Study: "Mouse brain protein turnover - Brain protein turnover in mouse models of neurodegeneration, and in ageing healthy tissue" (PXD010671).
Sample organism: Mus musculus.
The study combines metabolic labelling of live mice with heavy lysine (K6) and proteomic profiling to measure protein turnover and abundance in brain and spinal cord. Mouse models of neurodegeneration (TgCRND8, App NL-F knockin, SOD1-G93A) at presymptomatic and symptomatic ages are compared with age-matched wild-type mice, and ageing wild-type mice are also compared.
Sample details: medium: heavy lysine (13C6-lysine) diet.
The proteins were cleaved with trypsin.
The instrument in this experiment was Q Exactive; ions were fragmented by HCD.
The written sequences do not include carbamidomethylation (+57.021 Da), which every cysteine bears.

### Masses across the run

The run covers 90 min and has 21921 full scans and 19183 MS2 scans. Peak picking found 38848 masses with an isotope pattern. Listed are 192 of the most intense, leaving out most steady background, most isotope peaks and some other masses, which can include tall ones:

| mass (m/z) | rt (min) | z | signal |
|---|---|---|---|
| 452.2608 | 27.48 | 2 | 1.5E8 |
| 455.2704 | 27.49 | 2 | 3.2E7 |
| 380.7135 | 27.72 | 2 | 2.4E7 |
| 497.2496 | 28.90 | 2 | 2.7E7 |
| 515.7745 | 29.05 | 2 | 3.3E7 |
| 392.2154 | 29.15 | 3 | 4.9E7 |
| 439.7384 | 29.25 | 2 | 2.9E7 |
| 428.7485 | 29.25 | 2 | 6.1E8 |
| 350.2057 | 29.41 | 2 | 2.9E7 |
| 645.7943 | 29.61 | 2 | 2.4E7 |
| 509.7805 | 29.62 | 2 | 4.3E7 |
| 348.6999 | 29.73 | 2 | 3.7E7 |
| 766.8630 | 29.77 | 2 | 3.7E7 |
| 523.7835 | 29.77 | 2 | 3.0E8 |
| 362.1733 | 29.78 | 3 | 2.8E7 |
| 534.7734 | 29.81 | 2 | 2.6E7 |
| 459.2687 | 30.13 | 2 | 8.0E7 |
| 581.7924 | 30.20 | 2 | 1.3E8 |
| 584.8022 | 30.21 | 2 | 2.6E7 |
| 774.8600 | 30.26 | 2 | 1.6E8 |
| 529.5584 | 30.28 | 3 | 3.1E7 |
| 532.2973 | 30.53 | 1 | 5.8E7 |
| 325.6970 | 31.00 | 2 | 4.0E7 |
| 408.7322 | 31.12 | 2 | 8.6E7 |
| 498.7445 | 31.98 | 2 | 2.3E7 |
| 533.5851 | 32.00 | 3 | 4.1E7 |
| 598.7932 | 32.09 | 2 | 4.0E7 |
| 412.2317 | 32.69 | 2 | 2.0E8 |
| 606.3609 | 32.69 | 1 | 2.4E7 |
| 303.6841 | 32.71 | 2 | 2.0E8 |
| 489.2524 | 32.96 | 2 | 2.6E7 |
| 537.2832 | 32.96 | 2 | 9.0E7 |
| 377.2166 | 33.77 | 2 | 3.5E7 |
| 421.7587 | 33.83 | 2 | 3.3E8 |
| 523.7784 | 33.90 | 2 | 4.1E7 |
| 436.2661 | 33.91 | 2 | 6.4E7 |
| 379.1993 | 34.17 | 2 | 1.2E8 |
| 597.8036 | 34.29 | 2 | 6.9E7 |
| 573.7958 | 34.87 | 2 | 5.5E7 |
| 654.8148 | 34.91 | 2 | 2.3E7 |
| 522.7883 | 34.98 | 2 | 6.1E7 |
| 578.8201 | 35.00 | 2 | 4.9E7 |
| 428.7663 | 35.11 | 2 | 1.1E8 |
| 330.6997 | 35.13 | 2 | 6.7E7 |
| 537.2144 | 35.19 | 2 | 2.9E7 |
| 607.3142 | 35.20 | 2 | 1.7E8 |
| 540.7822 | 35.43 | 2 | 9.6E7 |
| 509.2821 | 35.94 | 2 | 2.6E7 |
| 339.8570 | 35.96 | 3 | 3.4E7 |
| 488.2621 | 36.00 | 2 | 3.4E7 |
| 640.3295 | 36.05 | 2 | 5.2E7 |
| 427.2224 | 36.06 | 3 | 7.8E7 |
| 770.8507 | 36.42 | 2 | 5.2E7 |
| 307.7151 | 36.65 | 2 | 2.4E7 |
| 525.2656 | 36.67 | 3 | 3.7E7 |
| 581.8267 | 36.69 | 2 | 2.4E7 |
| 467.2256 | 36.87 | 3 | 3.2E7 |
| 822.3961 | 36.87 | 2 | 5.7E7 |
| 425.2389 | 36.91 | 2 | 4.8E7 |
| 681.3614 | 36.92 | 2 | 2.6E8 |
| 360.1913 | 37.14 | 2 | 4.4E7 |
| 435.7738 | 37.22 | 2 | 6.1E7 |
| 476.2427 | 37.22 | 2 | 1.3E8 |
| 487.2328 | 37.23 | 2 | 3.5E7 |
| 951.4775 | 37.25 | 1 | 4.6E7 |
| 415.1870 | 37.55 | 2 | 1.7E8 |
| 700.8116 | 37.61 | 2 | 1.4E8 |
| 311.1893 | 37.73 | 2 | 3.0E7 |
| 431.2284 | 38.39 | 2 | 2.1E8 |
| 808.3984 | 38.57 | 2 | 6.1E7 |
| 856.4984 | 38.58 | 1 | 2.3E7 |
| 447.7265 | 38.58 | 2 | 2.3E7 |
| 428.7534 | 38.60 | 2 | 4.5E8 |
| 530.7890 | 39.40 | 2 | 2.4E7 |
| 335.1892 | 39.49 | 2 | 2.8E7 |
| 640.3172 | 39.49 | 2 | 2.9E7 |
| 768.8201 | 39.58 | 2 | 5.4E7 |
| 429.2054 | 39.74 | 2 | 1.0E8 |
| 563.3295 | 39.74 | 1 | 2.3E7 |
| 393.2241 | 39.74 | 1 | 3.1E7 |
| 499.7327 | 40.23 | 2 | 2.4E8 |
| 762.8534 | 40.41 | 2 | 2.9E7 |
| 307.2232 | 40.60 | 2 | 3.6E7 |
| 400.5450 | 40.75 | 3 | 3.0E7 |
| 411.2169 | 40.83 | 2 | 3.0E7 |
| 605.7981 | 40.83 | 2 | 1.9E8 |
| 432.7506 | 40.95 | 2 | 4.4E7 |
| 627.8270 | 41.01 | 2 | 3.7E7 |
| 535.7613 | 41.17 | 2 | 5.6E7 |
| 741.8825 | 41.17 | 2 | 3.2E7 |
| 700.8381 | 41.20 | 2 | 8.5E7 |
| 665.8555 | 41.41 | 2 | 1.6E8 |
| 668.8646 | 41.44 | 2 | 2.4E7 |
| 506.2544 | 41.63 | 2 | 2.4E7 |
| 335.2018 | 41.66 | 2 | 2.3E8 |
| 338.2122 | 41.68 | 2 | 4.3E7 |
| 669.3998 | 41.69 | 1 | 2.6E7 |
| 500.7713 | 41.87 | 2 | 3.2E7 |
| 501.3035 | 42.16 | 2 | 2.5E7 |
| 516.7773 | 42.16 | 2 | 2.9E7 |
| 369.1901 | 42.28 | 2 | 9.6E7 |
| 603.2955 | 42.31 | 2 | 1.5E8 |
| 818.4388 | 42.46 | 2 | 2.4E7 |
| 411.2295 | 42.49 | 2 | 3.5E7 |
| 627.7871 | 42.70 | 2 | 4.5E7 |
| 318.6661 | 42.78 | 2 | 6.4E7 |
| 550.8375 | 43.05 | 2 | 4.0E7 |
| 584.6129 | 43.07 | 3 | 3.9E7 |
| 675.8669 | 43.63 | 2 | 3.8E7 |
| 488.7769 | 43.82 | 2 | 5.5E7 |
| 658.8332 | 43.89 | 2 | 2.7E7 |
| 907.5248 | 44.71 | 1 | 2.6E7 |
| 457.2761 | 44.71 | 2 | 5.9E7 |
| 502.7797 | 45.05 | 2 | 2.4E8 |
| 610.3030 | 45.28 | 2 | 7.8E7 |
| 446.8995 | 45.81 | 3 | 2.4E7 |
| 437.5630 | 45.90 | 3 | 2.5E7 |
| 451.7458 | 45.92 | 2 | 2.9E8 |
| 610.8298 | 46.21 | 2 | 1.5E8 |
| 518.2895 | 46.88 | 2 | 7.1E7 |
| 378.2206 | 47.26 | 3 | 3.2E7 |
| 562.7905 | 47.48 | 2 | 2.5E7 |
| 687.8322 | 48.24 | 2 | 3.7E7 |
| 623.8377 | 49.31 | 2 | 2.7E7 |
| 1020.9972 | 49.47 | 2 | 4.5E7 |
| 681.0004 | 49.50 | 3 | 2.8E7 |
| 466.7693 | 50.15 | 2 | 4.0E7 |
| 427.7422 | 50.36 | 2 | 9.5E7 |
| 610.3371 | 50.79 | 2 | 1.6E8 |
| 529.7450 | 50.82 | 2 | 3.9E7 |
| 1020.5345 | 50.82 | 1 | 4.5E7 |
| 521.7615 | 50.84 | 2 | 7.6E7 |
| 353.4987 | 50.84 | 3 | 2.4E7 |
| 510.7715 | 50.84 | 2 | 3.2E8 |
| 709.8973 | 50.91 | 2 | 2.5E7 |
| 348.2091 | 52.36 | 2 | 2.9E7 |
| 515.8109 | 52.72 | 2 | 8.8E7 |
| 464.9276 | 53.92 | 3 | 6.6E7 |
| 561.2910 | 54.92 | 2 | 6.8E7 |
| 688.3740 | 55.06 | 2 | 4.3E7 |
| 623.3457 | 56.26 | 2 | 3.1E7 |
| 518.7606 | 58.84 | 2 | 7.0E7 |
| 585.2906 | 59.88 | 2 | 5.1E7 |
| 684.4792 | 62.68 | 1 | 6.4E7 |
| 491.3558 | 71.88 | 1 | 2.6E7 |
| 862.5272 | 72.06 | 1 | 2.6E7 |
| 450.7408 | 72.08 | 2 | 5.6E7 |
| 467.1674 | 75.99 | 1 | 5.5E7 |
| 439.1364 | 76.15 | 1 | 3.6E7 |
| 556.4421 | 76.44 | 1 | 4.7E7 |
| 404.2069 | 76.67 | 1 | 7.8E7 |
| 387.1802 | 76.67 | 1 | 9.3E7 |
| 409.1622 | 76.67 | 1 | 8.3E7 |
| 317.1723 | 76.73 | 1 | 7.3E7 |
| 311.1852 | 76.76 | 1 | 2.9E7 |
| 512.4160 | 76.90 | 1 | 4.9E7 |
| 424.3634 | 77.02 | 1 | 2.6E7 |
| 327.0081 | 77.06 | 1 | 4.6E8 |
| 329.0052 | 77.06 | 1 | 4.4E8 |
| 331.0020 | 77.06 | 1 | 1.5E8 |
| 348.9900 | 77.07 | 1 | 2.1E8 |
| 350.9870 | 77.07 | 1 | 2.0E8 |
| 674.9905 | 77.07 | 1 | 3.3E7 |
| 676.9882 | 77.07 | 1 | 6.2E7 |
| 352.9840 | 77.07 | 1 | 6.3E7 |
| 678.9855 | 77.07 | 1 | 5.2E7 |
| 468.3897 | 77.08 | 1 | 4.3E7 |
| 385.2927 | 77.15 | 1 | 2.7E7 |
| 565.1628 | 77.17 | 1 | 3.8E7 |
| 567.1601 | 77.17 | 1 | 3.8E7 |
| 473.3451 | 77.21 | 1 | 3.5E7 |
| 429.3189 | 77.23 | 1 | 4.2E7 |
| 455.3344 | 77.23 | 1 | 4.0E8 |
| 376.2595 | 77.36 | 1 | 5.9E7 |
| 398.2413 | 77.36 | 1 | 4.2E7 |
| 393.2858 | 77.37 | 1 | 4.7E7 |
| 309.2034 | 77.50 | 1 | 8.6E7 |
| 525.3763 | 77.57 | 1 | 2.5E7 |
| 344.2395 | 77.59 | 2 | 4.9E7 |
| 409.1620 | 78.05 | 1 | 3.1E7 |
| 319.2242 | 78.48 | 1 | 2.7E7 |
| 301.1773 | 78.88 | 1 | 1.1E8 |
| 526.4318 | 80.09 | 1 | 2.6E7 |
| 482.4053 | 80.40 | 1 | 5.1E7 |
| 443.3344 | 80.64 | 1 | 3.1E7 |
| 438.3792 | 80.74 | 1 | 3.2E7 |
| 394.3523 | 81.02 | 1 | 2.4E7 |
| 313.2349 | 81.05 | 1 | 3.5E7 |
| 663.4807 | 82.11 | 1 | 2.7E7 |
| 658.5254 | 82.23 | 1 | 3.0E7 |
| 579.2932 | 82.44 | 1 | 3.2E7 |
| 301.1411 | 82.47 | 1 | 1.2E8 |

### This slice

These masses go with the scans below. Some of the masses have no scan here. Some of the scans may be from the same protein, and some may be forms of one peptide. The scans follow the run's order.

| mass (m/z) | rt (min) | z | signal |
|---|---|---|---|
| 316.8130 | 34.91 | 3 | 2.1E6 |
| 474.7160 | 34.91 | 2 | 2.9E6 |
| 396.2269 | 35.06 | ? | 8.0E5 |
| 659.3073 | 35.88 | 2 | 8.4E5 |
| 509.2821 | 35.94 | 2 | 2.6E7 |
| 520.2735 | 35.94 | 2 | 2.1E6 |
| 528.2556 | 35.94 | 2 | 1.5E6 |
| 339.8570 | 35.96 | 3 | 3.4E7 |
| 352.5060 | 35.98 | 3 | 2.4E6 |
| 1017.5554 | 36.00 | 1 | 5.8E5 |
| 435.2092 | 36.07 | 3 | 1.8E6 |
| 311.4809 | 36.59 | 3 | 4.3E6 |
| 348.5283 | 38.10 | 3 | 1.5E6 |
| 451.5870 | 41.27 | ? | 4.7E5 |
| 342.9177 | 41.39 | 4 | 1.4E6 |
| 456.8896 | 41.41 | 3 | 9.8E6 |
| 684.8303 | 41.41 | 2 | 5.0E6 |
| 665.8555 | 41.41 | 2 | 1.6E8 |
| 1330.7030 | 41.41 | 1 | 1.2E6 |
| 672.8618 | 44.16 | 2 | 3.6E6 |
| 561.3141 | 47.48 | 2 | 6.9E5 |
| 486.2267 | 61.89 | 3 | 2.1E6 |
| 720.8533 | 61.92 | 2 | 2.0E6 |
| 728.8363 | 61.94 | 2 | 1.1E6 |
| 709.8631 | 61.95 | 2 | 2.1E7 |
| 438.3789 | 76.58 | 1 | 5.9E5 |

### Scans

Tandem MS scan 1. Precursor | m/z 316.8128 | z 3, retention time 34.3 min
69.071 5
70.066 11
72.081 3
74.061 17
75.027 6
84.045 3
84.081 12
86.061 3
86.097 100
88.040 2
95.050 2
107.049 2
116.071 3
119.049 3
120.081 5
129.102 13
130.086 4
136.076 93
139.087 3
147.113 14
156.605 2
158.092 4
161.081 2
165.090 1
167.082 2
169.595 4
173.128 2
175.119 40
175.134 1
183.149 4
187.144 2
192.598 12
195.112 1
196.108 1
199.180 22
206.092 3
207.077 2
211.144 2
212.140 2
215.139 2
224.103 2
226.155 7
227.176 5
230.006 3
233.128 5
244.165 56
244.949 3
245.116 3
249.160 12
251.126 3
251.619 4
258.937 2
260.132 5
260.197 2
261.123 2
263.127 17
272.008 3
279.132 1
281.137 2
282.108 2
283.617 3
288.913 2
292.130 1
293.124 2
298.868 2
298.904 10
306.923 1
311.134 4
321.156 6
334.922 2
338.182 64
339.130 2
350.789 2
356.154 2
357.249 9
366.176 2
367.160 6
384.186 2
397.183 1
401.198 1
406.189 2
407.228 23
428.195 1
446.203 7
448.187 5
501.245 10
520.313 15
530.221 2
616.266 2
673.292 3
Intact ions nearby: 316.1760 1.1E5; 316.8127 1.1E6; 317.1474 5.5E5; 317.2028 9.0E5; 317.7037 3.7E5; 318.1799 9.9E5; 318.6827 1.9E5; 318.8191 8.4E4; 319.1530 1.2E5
Marked peaks: {"175.12": "y1", "338.18": "y2", "169.60": "y2++", "501.25": "y3", "251.13": "y3++", "616.27": "y4", "673.29": "y5", "401.20": "y6++", "167.08": "b3++", "448.19": "b4", "158.09": "y1-NH3", "321.16": "y2-NH3", "161.08": "y2-NH3++", "212.14": "b2-CH4SO", "384.19": "b4-CH4SO", "311.13": "precursor-NH3+++", "84.08": "imm(K-NH3)", "88.04": "imm(D)", "136.08": "imm(Y)"}
Putative peptide: M(ox)KGDYYR
Probability correct: 0.99
Other possibilities: none

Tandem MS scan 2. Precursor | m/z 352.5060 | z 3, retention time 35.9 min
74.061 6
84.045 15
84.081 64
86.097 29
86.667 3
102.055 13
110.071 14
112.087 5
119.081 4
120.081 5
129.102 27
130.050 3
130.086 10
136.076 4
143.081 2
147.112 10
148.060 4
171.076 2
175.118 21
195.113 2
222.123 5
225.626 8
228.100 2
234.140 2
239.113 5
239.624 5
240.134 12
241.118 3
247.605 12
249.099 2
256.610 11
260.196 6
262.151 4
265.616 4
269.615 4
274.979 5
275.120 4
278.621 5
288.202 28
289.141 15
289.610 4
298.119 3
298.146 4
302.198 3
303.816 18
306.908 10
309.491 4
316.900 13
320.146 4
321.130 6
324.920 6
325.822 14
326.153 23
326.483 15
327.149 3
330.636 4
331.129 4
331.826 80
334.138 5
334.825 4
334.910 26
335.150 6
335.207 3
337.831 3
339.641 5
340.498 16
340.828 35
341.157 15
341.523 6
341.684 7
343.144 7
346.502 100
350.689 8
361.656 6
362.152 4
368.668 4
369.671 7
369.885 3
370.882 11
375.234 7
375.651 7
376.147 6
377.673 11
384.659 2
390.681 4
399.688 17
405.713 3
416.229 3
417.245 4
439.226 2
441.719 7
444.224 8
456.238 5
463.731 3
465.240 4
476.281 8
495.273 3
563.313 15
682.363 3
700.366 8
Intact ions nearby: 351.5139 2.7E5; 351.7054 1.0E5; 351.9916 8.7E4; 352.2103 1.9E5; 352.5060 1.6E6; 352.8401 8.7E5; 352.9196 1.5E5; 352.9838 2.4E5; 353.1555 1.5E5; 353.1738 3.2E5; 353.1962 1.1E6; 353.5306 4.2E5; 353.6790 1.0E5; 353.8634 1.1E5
Marked peaks: {"175.12": "y1", "288.20": "y2", "228.10": "y3++", "278.62": "y4++", "343.14": "y5++", "399.69": "y6++", "463.73": "y7++", "309.49": "y7+++", "384.66": "b6++", "269.62": "y4-H2O++", "334.14": "y5-H2O++", "390.68": "y6-H2O++", "240.13": "b2-H2O", "241.12": "b2-NH3", "375.65": "b6-H2O++", "376.15": "b6-NH3++", "102.06": "a1", "346.50": "precursor-H2O+++", "74.06": "imm(T)", "84.05": "imm(E-H2O)", "84.08": "imm(K-NH3)", "86.10": "imm(L/I)", "112.09": "imm(R-NH3)"}
Putative peptide: EKIETELR with a calcium ion in place of two protons (+37.947 Da) (unlocalised)
Probability correct: 0.90
Other possibilities: none

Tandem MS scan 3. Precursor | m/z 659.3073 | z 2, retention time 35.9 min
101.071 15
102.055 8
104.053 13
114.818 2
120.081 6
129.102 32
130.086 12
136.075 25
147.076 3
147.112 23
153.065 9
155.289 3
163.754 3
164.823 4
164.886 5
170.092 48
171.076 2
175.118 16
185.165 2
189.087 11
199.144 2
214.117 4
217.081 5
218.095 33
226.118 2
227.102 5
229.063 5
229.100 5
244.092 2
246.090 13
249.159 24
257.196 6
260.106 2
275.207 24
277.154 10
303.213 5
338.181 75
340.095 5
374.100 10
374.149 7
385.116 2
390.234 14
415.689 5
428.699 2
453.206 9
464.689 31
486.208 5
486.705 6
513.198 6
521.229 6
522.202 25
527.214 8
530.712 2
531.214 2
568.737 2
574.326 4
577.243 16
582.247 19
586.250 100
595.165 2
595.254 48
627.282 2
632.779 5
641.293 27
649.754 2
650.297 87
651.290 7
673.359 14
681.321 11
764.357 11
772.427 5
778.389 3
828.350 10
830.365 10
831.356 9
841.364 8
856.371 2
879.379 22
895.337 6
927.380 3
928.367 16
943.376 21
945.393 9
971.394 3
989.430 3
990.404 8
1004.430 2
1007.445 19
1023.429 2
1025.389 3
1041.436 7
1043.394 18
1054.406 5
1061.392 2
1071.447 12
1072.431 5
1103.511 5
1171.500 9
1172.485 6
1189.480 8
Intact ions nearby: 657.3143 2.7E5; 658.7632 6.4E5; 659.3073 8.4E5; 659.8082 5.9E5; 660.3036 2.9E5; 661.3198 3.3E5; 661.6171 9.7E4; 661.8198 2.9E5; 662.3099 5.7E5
Marked peaks: no ion series assigned
Putative peptide: no reliable match

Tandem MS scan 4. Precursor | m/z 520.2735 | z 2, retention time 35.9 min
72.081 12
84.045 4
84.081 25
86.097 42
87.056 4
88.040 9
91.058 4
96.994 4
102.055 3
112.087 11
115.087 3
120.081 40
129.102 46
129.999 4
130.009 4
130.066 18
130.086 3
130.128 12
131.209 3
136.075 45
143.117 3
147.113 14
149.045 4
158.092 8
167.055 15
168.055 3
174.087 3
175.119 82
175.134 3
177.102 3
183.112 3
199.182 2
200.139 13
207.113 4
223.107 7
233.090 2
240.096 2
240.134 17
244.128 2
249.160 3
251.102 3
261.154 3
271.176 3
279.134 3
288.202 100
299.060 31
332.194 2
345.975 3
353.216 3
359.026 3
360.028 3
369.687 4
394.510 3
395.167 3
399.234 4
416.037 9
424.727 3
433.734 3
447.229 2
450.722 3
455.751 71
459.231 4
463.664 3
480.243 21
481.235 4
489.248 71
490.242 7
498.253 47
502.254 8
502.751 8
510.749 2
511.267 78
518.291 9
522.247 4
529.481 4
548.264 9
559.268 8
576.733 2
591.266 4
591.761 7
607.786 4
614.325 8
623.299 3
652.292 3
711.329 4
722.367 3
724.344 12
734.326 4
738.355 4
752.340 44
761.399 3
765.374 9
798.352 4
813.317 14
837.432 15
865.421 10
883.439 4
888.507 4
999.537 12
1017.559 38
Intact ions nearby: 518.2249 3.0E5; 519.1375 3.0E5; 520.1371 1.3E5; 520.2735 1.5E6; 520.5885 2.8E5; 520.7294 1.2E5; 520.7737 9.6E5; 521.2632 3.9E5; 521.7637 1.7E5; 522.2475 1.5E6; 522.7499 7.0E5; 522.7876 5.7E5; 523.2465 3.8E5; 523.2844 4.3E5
Against scan 2, the neutral mass is about 15.96 Da lighter. Shared peaks include scan 2's y1 and y2. Shifted by that mass, divided by the ion's charge: scan 2's y7++ to 455.75.
Marked peaks: {"175.12": "y1", "288.20": "y2", "518.29": "y4", "455.75": "y7++", "522.25": "b4", "623.30": "b5", "752.34": "b6", "865.42": "b7", "158.09": "y1-NH3", "271.18": "y2-NH3", "399.23": "y3-H2O", "652.29": "y5-NH3", "765.37": "y6-NH3", "240.13": "b2-H2O", "353.22": "b3-H2O", "734.33": "b6-H2O", "102.06": "a1", "724.34": "a6", "837.43": "a7", "511.27": "precursor-H2O++", "84.05": "imm(E-H2O)", "84.08": "imm(K-NH3)", "86.10": "imm(L/I)", "112.09": "imm(R-NH3)"}
Putative peptide: EKIETELR + a sodium ion in place of a proton (+21.982 Da) (site open)
Probability correct: 0.90
Other possibilities: none

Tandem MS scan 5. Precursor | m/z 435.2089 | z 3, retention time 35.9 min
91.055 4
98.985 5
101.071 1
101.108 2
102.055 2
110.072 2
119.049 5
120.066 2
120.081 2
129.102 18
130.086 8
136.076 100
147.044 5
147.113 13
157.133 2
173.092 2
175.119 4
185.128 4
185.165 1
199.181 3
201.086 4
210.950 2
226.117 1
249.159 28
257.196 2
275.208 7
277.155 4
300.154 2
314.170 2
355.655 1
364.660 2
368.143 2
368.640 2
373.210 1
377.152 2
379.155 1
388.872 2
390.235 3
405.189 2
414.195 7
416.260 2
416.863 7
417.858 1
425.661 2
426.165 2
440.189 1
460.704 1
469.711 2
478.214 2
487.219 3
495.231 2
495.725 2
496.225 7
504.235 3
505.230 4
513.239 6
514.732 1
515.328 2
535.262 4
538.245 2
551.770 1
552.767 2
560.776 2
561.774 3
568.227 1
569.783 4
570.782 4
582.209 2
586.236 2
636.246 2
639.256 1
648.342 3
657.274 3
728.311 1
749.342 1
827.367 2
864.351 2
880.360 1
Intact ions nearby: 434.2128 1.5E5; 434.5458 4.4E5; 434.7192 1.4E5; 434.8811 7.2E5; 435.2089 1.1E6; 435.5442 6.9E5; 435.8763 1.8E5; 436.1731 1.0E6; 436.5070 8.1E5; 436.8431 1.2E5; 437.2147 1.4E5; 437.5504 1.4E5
Marked peaks: {"147.11": "y1", "275.21": "y2", "414.20": "y3", "586.24": "y5", "657.27": "y6", "728.31": "y7", "364.66": "y7++", "827.37": "y8", "570.78": "y11++", "277.16": "b2", "129.10": "y1-H2O", "130.09": "y1-NH3", "257.20": "y2-H2O", "568.23": "y5-H2O", "639.26": "y6-H2O", "355.66": "y7-H2O++", "405.19": "y8-H2O++", "469.71": "y9-H2O++", "505.23": "y10-H2O++", "561.77": "y11-H2O++", "249.16": "a2", "157.13": "LA-CO internal", "173.09": "AE-CO internal", "185.13": "LA internal", "201.09": "AE internal", "300.15": "AEV internal", "314.17": "LAE internal", "101.11": "imm(K)", "102.06": "imm(E)", "136.08": "imm(Y)"}
Putative peptide: YLAEVAAGDDKK, carrying an aluminium ion in place of three protons (+23.958 Da) at an undetermined site
Probability correct: 0.90
Other possibilities: none

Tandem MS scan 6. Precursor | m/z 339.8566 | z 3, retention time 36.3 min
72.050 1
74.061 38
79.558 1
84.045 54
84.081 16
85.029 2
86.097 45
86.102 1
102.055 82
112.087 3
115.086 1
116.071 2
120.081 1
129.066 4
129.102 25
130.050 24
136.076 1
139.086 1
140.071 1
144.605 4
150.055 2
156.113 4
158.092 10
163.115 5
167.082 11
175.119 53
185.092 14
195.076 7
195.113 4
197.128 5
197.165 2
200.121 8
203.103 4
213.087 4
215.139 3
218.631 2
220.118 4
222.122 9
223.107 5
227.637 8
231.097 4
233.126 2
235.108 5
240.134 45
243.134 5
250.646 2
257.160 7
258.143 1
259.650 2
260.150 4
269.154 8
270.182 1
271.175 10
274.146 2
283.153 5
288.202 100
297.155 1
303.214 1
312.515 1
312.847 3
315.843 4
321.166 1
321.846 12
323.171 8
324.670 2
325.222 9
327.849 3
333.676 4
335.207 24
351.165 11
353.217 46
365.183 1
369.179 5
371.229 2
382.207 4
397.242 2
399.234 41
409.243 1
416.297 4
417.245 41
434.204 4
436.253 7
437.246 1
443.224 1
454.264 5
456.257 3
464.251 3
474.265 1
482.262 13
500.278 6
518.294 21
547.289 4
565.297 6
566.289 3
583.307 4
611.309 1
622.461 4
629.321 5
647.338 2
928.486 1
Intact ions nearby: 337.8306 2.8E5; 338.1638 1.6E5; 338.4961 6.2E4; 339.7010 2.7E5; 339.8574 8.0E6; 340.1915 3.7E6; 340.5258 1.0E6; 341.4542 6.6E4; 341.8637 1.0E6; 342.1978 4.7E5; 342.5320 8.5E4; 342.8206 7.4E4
Relative to scan 4, the neutral mass is about 21.98 Da lighter. The peaks in common include that scan's y1, y2 and y4.
Marked peaks: {"175.12": "y1", "288.20": "y2", "144.61": "y2++", "417.25": "y3", "518.29": "y4", "259.65": "y4++", "647.34": "y5", "258.14": "b2", "371.23": "b3", "158.09": "y1-NH3", "271.18": "y2-NH3", "399.23": "y3-H2O", "200.12": "y3-H2O++", "250.65": "y4-H2O++", "629.32": "y5-H2O", "240.13": "b2-H2O", "353.22": "b3-H2O", "482.26": "b4-H2O", "583.31": "b5-H2O", "102.06": "a1", "203.10": "ET-CO internal", "213.09": "ET-H2O internal", "215.14": "IE-CO internal", "231.10": "ET internal", "243.13": "IE internal", "74.06": "imm(T)", "84.05": "imm(E-H2O)", "84.08": "imm(K-NH3)", "86.10": "imm(L/I)", "112.09": "imm(R-NH3)"}
Putative peptide: EKIETELR
Probability correct: 0.99
Other possibilities: none

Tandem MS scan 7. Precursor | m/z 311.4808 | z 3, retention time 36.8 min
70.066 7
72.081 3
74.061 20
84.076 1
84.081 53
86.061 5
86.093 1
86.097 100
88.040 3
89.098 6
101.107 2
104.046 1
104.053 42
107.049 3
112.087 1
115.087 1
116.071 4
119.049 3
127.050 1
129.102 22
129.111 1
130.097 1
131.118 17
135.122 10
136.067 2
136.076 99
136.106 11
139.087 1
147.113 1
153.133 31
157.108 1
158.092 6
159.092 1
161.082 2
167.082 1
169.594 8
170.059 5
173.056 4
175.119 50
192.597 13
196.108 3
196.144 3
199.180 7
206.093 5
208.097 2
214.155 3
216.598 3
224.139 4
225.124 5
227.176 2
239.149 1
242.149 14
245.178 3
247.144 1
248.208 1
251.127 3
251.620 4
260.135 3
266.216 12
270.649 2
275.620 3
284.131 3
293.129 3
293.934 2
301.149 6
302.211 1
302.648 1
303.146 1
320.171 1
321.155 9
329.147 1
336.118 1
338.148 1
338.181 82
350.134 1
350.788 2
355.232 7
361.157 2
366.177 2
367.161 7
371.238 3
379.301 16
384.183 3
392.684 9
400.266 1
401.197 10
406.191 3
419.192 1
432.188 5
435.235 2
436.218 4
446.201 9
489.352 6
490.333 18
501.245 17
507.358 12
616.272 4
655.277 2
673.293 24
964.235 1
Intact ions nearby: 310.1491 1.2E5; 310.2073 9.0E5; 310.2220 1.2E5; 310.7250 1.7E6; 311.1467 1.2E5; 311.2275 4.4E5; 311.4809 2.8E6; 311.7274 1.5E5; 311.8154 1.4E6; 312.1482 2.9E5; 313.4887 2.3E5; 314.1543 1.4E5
Against scan 1, this peptide measures about 16.00 Da lighter. Recurring here: that scan's y1, y2, y2++, y3, y3++, y4, y5 and y6++. Moved by the same mass: that scan's b4 to 432.19.
Marked peaks: {"175.12": "y1", "338.18": "y2", "169.59": "y2++", "501.25": "y3", "251.13": "y3++", "616.27": "y4", "673.29": "y5", "401.20": "y6++", "432.19": "b4", "216.60": "b4++", "157.11": "y1-H2O", "158.09": "y1-NH3", "320.17": "y2-H2O", "321.16": "y2-NH3", "161.08": "y2-NH3++", "655.28": "y5-H2O", "392.68": "y6-NH3++", "173.06": "GD internal", "301.15": "KGD internal", "336.12": "GDY internal", "84.08": "imm(K-NH3)", "88.04": "imm(D)", "101.11": "imm(K)", "104.05": "imm(M)", "112.09": "imm(R-NH3)", "129.11": "imm(R)", "136.08": "imm(Y)"}
Putative peptide: MKGDYYR
Probability correct: 0.99
Other possibilities: none

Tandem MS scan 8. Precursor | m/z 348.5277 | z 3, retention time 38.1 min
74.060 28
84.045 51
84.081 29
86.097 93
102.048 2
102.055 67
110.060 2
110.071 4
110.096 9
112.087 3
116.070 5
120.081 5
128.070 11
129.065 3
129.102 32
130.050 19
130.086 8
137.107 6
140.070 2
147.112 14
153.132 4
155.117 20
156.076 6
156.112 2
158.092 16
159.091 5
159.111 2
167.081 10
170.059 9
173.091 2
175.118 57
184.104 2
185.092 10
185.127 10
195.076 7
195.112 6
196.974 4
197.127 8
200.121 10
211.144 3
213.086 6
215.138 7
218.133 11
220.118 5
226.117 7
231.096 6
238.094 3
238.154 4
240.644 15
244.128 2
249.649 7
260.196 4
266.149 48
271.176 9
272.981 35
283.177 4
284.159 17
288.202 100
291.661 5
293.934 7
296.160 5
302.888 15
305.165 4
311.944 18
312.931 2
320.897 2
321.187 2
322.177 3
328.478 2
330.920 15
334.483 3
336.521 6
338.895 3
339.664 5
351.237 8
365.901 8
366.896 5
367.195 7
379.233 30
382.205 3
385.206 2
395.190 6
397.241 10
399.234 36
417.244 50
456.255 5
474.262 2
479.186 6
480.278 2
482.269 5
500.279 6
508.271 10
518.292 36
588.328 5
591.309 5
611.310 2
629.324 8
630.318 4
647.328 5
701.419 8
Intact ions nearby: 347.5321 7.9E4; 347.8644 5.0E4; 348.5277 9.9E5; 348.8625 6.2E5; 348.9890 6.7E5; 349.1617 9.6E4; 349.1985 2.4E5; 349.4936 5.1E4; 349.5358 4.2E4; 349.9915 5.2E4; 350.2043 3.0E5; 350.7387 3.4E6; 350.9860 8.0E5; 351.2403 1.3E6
Relative to scan 6, the neutral mass is about 26.01 Da heavier. Recurring here: that scan's y1, y2, y3, y4 and y5. Shifted by that mass: that scan's b2 to 284.16, b3 to 397.24.
Marked peaks: {"175.12": "y1", "288.20": "y2", "417.24": "y3", "518.29": "y4", "647.33": "y5", "284.16": "b2", "397.24": "b3", "158.09": "y1-NH3", "271.18": "y2-NH3", "399.23": "y3-H2O", "200.12": "y3-H2O++", "500.28": "y4-H2O", "629.32": "y5-H2O", "266.15": "b2-H2O", "379.23": "b3-H2O", "508.27": "b4-H2O", "305.17": "b5-H2O++", "128.07": "a1", "213.09": "ET-H2O internal", "231.10": "ET internal", "74.06": "imm(T)", "84.05": "imm(E-H2O)", "84.08": "imm(K-NH3)", "86.10": "imm(L/I)", "102.06": "imm(E)", "112.09": "imm(R-NH3)"}
Putative peptide: (+26)-EKIETELR
Probability correct: 0.70
Other possibilities: none

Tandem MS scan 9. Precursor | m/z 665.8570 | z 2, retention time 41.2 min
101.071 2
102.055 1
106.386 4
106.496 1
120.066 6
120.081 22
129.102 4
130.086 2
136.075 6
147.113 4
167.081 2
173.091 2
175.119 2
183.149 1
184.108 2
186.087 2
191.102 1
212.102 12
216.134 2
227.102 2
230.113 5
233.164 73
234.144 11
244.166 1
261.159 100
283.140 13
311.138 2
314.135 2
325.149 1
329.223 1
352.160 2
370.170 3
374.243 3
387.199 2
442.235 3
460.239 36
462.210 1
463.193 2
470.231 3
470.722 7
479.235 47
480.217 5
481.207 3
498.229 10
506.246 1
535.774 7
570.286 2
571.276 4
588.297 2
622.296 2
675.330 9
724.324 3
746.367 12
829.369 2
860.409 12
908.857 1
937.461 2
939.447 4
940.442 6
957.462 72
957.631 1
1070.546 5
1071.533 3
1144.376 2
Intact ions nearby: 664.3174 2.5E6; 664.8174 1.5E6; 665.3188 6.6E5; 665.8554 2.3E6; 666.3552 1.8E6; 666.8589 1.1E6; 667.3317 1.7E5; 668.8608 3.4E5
Marked peaks: {"147.11": "y1", "234.14": "y2", "460.24": "y4", "588.30": "y5", "675.33": "y6", "746.37": "y7", "860.41": "y8", "957.46": "y9", "479.24": "y9++", "1070.55": "y10", "535.77": "y10++", "261.16": "b2", "374.24": "b3", "129.10": "y1-H2O", "130.09": "y1-NH3", "216.13": "y2-H2O", "570.29": "y5-H2O", "571.28": "y5-NH3", "939.45": "y9-H2O", "940.44": "y9-NH3", "470.23": "y9-H2O++", "470.72": "y9-NH3++", "233.16": "a2", "184.11": "PN-CO internal", "186.09": "NA internal", "212.10": "PN internal", "227.10": "PE internal", "283.14": "PNA internal", "314.14": "PES internal", "370.17": "PNAS internal", "498.23": "PNASQ internal", "101.07": "imm(Q)", "102.06": "imm(E)", "120.08": "imm(F)"}
Putative peptide: FLIPNASQPESK
Probability correct: 0.99
Other possibilities: none

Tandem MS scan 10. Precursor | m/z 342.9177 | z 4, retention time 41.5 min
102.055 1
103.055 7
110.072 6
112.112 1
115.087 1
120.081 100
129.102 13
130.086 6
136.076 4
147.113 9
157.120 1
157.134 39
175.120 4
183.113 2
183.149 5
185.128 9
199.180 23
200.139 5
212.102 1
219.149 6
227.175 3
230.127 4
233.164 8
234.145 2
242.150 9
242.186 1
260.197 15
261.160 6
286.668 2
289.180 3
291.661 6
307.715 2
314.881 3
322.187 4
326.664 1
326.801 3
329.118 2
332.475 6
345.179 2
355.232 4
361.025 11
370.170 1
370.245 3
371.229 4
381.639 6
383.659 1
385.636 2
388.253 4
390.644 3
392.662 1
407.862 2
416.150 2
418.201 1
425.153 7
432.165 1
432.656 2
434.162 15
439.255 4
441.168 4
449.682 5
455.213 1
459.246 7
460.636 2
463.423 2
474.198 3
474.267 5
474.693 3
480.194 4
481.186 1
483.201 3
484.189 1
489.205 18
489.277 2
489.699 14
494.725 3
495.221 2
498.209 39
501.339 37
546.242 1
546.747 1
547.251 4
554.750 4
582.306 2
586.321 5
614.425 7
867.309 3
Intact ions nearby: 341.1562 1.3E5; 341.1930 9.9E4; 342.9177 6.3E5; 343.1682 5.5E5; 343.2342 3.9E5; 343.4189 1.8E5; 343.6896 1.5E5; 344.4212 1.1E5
Compared with scan 9, the neutral mass is about 37.94 Da heavier. Shared peaks include scan 9's b2, y1 and y2. Moved by the same mass, divided by the ion's charge: that scan's y9++ to 498.21, y10++ to 554.75.
Marked peaks: {"147.11": "y1", "234.15": "y2", "392.66": "y7++", "449.68": "y8++", "498.21": "y9++", "554.75": "y10++", "261.16": "b2", "129.10": "y1-H2O", "130.09": "y1-NH3", "383.66": "y7-H2O++", "441.17": "y8-NH3++", "489.21": "y9-H2O++", "489.70": "y9-NH3++", "546.24": "y10-NH3++", "233.16": "a2", "370.17": "PNAS internal", "120.08": "imm(F)", "546.75": "y10-NH3++ isotope"}
Putative peptide: FLIPNASQPESK and a calcium ion in place of two protons (+37.947 Da), position not fixed by the fragments
Probability correct: 0.90
Other possibilities: none

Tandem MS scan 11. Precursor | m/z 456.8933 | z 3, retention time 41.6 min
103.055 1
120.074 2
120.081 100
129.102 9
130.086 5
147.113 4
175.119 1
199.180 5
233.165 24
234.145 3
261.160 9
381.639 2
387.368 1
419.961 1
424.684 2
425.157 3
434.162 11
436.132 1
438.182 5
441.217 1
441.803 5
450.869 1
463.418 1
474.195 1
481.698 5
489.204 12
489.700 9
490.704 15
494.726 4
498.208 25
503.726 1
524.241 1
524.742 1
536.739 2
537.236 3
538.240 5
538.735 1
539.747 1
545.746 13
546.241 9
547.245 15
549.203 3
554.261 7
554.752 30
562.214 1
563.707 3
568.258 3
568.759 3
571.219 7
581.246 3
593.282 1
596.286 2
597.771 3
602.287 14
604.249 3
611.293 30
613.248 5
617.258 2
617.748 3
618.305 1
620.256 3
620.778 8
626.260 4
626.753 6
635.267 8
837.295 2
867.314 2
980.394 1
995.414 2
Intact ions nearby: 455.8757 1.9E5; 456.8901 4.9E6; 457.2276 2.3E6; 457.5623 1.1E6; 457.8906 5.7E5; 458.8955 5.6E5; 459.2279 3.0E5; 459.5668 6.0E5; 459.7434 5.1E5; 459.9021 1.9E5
Relative to scan 9, this peptide measures about 37.96 Da heavier. Shared peaks include that scan's b2, y1 and y2. Moved by the same mass, divided by the ion's charge: that scan's y5 to 626.26, y9 to 995.41, y9++ to 498.21, y10++ to 554.75.
Marked peaks: {"147.11": "y1", "234.15": "y2", "626.26": "y5", "995.41": "y9", "498.21": "y9++", "554.75": "y10++", "611.29": "y11++", "261.16": "b2", "129.10": "y1-H2O", "130.09": "y1-NH3", "489.20": "y9-H2O++", "489.70": "y9-NH3++", "545.75": "y10-H2O++", "546.24": "y10-NH3++", "602.29": "y11-H2O++", "233.17": "a2", "120.08": "imm(F)"}
Putative peptide: FLIPNASQPESK with a potassium ion in place of a proton (+37.956 Da); the site is not settled
Probability correct: 0.90
Other possibilities: none

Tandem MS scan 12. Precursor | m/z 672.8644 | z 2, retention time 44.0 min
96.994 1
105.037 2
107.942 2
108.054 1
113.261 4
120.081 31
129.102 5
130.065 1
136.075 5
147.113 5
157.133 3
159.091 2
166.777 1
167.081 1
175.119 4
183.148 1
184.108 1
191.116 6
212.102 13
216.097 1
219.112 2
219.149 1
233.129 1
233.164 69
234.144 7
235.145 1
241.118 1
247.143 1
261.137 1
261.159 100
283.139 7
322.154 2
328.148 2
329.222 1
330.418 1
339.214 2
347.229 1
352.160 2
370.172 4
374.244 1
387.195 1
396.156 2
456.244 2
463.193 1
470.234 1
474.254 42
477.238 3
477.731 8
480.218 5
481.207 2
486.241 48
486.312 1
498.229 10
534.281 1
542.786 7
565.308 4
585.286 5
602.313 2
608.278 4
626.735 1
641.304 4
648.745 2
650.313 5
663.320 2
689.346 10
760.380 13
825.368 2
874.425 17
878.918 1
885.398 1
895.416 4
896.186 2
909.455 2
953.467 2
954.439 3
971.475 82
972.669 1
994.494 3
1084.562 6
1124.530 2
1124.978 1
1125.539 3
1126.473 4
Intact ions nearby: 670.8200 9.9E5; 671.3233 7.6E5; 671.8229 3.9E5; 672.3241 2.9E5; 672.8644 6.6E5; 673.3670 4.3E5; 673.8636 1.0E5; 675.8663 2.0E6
Relative to scan 9, the neutral mass is about 14.01 Da heavier. Shared peaks include scan 9's b2, b3, y1 and y2. Shifted by that mass: scan 9's y4 to 474.25, y5 to 602.31, y6 to 689.35, y7 to 760.38, y8 to 874.43.
Marked peaks: {"147.11": "y1", "234.14": "y2", "474.25": "y4", "602.31": "y5", "689.35": "y6", "760.38": "y7", "874.43": "y8", "971.48": "y9", "486.24": "y9++", "1084.56": "y10", "542.79": "y10++", "261.16": "b2", "374.24": "b3", "129.10": "y1-H2O", "456.24": "y4-H2O", "585.29": "y5-NH3", "953.47": "y9-H2O", "477.24": "y9-H2O++", "477.73": "y9-NH3++", "233.16": "a2", "184.11": "PN-CO internal", "212.10": "PN internal", "216.10": "SQ internal", "241.12": "PE(me) internal", "283.14": "PNA internal", "328.15": "PE(me)S internal", "370.17": "PNAS internal", "498.23": "PNASQ internal", "120.08": "imm(F)"}
Putative peptide: FLIPNASQPE(me)SK
Probability correct: 0.90
Other possibilities: none

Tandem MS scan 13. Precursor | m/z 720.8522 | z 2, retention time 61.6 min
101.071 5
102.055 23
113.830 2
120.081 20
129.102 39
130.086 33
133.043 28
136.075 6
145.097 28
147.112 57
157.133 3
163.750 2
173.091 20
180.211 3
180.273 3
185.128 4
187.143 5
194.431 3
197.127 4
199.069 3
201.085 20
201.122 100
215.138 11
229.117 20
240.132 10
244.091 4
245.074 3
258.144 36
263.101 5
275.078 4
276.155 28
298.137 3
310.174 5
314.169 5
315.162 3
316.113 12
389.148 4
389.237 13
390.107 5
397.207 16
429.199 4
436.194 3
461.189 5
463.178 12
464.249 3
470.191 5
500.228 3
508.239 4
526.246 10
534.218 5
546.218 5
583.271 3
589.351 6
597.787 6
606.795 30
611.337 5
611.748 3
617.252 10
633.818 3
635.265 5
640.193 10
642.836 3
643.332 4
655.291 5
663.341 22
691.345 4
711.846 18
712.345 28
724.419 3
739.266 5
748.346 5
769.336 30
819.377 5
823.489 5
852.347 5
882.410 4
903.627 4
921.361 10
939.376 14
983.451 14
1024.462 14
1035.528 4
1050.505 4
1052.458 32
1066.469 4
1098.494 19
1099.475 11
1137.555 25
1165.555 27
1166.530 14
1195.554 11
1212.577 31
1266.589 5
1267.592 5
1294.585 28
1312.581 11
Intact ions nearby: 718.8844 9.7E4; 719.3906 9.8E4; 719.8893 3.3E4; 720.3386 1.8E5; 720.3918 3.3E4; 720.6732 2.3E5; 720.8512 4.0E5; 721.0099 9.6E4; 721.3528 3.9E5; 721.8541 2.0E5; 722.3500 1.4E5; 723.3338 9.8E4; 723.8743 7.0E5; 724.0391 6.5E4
Marked peaks: {"147.11": "y1", "276.16": "y2", "389.24": "y3", "589.35": "y5", "1212.58": "y10", "606.80": "y10++", "663.34": "y11++", "229.12": "b2", "389.15": "b3", "640.19": "b5", "739.27": "b6", "852.35": "b7", "939.38": "b8", "1052.46": "b9", "1165.56": "b10", "1294.59": "b11", "129.10": "y1-H2O", "130.09": "y1-NH3", "258.14": "y2-H2O", "1035.53": "y9-NH3", "1195.55": "y10-NH3", "597.79": "y10-H2O++", "921.36": "b8-H2O", "201.12": "a2", "1024.46": "a9", "1137.56": "a10", "1266.59": "a11", "711.85": "precursor-H2O++", "712.35": "precursor-NH3++", "275.08": "CN internal", "102.06": "imm(E)", "133.04": "imm(C(cam))", "1267.59": "a11 isotope"}
Putative peptide: DICNDVLSLLEK, carrying a sodium ion in place of a proton (+21.982 Da) at an undetermined site
Probability correct: 0.90
Other possibilities: none

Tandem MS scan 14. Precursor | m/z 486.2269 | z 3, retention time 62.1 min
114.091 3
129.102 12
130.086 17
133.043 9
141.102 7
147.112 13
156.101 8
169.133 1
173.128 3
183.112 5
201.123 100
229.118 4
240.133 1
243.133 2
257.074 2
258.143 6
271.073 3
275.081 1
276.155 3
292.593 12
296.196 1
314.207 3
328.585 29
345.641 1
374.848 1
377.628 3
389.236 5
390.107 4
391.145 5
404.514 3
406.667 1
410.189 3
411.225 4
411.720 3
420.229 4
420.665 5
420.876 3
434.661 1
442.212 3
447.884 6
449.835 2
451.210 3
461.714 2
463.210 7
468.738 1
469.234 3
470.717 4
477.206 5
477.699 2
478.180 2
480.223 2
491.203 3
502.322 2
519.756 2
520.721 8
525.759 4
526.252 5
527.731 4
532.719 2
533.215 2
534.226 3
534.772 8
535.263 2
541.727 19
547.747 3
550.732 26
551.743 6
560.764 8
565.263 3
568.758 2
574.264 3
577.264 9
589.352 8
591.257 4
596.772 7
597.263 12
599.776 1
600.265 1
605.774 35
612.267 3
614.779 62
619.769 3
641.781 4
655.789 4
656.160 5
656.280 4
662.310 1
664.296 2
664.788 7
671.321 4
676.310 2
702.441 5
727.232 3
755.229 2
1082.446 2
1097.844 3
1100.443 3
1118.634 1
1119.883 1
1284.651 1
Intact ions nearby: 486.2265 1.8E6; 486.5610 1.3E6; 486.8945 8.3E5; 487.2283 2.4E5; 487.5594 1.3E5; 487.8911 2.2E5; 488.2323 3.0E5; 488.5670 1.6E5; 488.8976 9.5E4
Against scan 13, the neutral mass is about 15.97 Da heavier. Recurring here: scan 13's b2, y1, y2, y3 and y5. Shifted by that mass, divided by the ion's charge: that scan's b5 to 656.16, b6 to 755.23, y10++ to 614.78, y11++ to 671.32.
Marked peaks: {"147.11": "y1", "276.16": "y2", "389.24": "y3", "502.32": "y4", "589.35": "y5", "702.44": "y6", "534.77": "y9++", "614.78": "y10++", "410.19": "y10+++", "671.32": "y11++", "447.88": "y11+++", "229.12": "b2", "656.16": "b5", "755.23": "b6", "129.10": "y1-H2O", "130.09": "y1-NH3", "258.14": "y2-H2O", "468.74": "y8-H2O++", "469.23": "y8-NH3++", "525.76": "y9-H2O++", "526.25": "y9-NH3++", "605.77": "y10-H2O++", "662.31": "y11-H2O++", "201.12": "a2", "727.23": "a6", "480.22": "precursor-H2O+++", "243.13": "LE internal", "275.08": "CN internal", "296.20": "LSL-H2O internal", "314.21": "LSL internal", "133.04": "imm(C(cam))"}
Putative peptide: DICNDVLSLLEK + a calcium ion in place of two protons (+37.947 Da) (site open)
Probability correct: 0.90
Other possibilities: none

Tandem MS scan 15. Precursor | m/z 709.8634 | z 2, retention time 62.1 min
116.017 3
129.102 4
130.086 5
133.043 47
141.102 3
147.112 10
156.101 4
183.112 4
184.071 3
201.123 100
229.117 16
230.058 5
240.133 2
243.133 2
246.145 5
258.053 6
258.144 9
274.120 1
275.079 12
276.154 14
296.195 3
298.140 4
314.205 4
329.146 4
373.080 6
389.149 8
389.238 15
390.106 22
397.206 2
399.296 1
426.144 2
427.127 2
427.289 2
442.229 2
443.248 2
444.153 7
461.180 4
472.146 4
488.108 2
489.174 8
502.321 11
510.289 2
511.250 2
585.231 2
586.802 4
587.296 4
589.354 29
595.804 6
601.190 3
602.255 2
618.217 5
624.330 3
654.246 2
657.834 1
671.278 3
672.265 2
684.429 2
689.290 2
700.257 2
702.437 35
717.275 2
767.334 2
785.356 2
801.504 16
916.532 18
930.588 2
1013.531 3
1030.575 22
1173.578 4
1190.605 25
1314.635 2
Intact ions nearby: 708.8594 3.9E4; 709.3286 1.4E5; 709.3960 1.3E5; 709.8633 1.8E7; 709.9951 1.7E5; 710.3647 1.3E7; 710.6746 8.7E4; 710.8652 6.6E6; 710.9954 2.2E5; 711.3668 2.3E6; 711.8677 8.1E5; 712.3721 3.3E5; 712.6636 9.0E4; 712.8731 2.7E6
Compared with scan 13, this peptide measures about 21.98 Da lighter. The peaks in common include scan 13's b2, b3, y1, y2, y3 and y5. Shifted by that mass, divided by the ion's charge: scan 13's b5 to 618.22, y10 to 1190.61, y10++ to 595.80.
Marked peaks: {"147.11": "y1", "276.15": "y2", "389.24": "y3", "502.32": "y4", "589.35": "y5", "702.44": "y6", "801.50": "y7", "916.53": "y8", "1030.58": "y9", "1190.61": "y10", "595.80": "y10++", "229.12": "b2", "389.15": "b3", "618.22": "b5", "129.10": "y1-H2O", "130.09": "y1-NH3", "258.14": "y2-H2O", "684.43": "y6-H2O", "1173.58": "y10-NH3", "586.80": "y10-H2O++", "587.30": "y10-NH3++", "601.19": "b5-NH3", "700.26": "b6-NH3", "201.12": "a2", "243.13": "LE internal", "274.12": "IC internal", "275.08": "CN internal", "296.20": "LSL-H2O internal", "314.21": "LSL internal", "329.15": "NDV internal", "390.11": "CND internal", "427.29": "LSLL internal", "442.23": "NDVL internal", "443.25": "SLLE internal", "489.17": "CNDV internal", "133.04": "imm(C(cam))"}
Putative peptide: DICNDVLSLLEK
Probability correct: 0.99
Other possibilities: none

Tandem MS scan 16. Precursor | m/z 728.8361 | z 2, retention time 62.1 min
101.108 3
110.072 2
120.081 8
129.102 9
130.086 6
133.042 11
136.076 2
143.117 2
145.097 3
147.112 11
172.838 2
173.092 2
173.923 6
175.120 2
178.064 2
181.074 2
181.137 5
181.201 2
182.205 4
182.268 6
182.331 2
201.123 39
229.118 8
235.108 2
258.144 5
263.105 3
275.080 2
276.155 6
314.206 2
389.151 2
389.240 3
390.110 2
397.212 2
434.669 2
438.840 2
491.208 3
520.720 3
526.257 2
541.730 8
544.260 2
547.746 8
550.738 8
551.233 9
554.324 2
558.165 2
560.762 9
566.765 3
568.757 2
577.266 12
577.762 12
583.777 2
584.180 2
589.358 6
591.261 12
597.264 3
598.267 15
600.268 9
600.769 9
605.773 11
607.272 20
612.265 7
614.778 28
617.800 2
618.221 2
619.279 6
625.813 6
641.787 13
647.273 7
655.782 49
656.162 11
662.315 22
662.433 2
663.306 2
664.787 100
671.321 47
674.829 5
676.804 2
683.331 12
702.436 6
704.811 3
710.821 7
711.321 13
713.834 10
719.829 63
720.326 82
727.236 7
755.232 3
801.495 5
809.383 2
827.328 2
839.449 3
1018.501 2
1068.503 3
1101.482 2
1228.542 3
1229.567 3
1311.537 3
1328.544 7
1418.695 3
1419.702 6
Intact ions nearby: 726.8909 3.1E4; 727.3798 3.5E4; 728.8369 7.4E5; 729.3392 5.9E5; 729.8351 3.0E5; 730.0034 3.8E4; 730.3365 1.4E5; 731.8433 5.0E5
The same neutral mass as scan 14, in a different charge state and at about the same time. Recurring here: scan 14's b6, y1, y2, y3, y5, y6, y10++ and y11++.
Marked peaks: {"147.11": "y1", "276.16": "y2", "389.24": "y3", "589.36": "y5", "702.44": "y6", "801.50": "y7", "1228.54": "y10", "614.78": "y10++", "671.32": "y11++", "229.12": "b2", "389.15": "b3", "656.16": "b5", "755.23": "b6", "129.10": "y1-H2O", "130.09": "y1-NH3", "258.14": "y2-H2O", "526.26": "y9-NH3++", "605.77": "y10-H2O++", "662.32": "y11-H2O++", "201.12": "a2", "727.24": "a6", "719.83": "precursor-H2O++", "720.33": "precursor-NH3++", "275.08": "CN internal", "314.21": "LSL internal", "101.11": "imm(K)", "133.04": "imm(C(cam))"}
Putative peptide: DICNDVLSLLEK with a calcium ion in place of two protons (+37.947 Da) (unlocalised)
Probability correct: 0.90
Other possibilities: none

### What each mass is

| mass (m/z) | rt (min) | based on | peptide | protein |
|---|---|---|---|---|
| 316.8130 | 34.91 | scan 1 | M(ox)KGDYYR | Ywhaz (or a close relative) |
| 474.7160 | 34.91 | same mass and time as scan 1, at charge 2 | M(ox)KGDYYR | Ywhaz (or a close relative) |
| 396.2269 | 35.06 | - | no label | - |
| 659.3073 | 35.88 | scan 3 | no label | - |
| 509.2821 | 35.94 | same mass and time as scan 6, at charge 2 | EKIETELR | Ywhaz |
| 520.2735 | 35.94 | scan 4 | EKIETELR, carrying a sodium ion in place of a proton (+21.982 Da) at an undetermined site | Ywhaz |
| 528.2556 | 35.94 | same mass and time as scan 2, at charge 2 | EKIETELR + a calcium ion in place of two protons (+37.947 Da) (site open) | Ywhaz |
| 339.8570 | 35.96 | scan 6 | EKIETELR | Ywhaz |
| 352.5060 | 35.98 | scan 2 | EKIETELR with a calcium ion in place of two protons (+37.947 Da) (unlocalised) | Ywhaz |
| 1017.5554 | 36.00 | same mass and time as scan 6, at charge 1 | EKIETELR | Ywhaz |
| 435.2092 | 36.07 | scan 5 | YLAEVAAGDDKK plus an aluminium ion in place of three protons (+23.958 Da), site not determined | Ywhaz |
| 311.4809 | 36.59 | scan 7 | MKGDYYR | Ywhaz (or a close relative) |
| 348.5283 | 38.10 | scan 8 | (+26)-EKIETELR (uncertain) | Ywhaz, if the peptide is right |
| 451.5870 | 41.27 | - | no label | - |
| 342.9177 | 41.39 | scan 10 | FLIPNASQPESK plus a calcium ion in place of two protons (+37.947 Da), site not determined | Ywhaz |
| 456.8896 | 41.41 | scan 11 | FLIPNASQPESK with a potassium ion in place of a proton (+37.956 Da) (unlocalised) | Ywhaz |
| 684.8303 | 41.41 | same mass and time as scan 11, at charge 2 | FLIPNASQPESK plus a potassium ion in place of a proton (+37.956 Da), site not determined | Ywhaz |
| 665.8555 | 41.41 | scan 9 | FLIPNASQPESK | Ywhaz |
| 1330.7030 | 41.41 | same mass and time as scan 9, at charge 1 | FLIPNASQPESK | Ywhaz |
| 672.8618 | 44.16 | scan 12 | FLIPNASQPE(me)SK | Ywhaz |
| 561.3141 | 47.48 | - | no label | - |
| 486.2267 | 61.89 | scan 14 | DICNDVLSLLEK and a calcium ion in place of two protons (+37.947 Da), position not fixed by the fragments | Ywhaz |
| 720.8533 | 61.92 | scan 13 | DICNDVLSLLEK, carrying a sodium ion in place of a proton (+21.982 Da) at an undetermined site | Ywhaz |
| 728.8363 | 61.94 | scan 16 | DICNDVLSLLEK, carrying a calcium ion in place of two protons (+37.947 Da) at an undetermined site | Ywhaz |
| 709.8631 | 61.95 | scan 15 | DICNDVLSLLEK | Ywhaz |
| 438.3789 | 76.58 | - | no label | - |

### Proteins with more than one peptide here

- Scans 1, 2, 4, 5, 6, 7, 9, 10, 11, 12, 13, 14, 15 and 16: 5 peptides of 14-3-3 protein zeta/delta (Ywhaz, P63101). These scans cover residues 84-115 and 121-139 of its 245 residues. 1 of the peptides could also come from a close relative. Scan 8 may belong here too.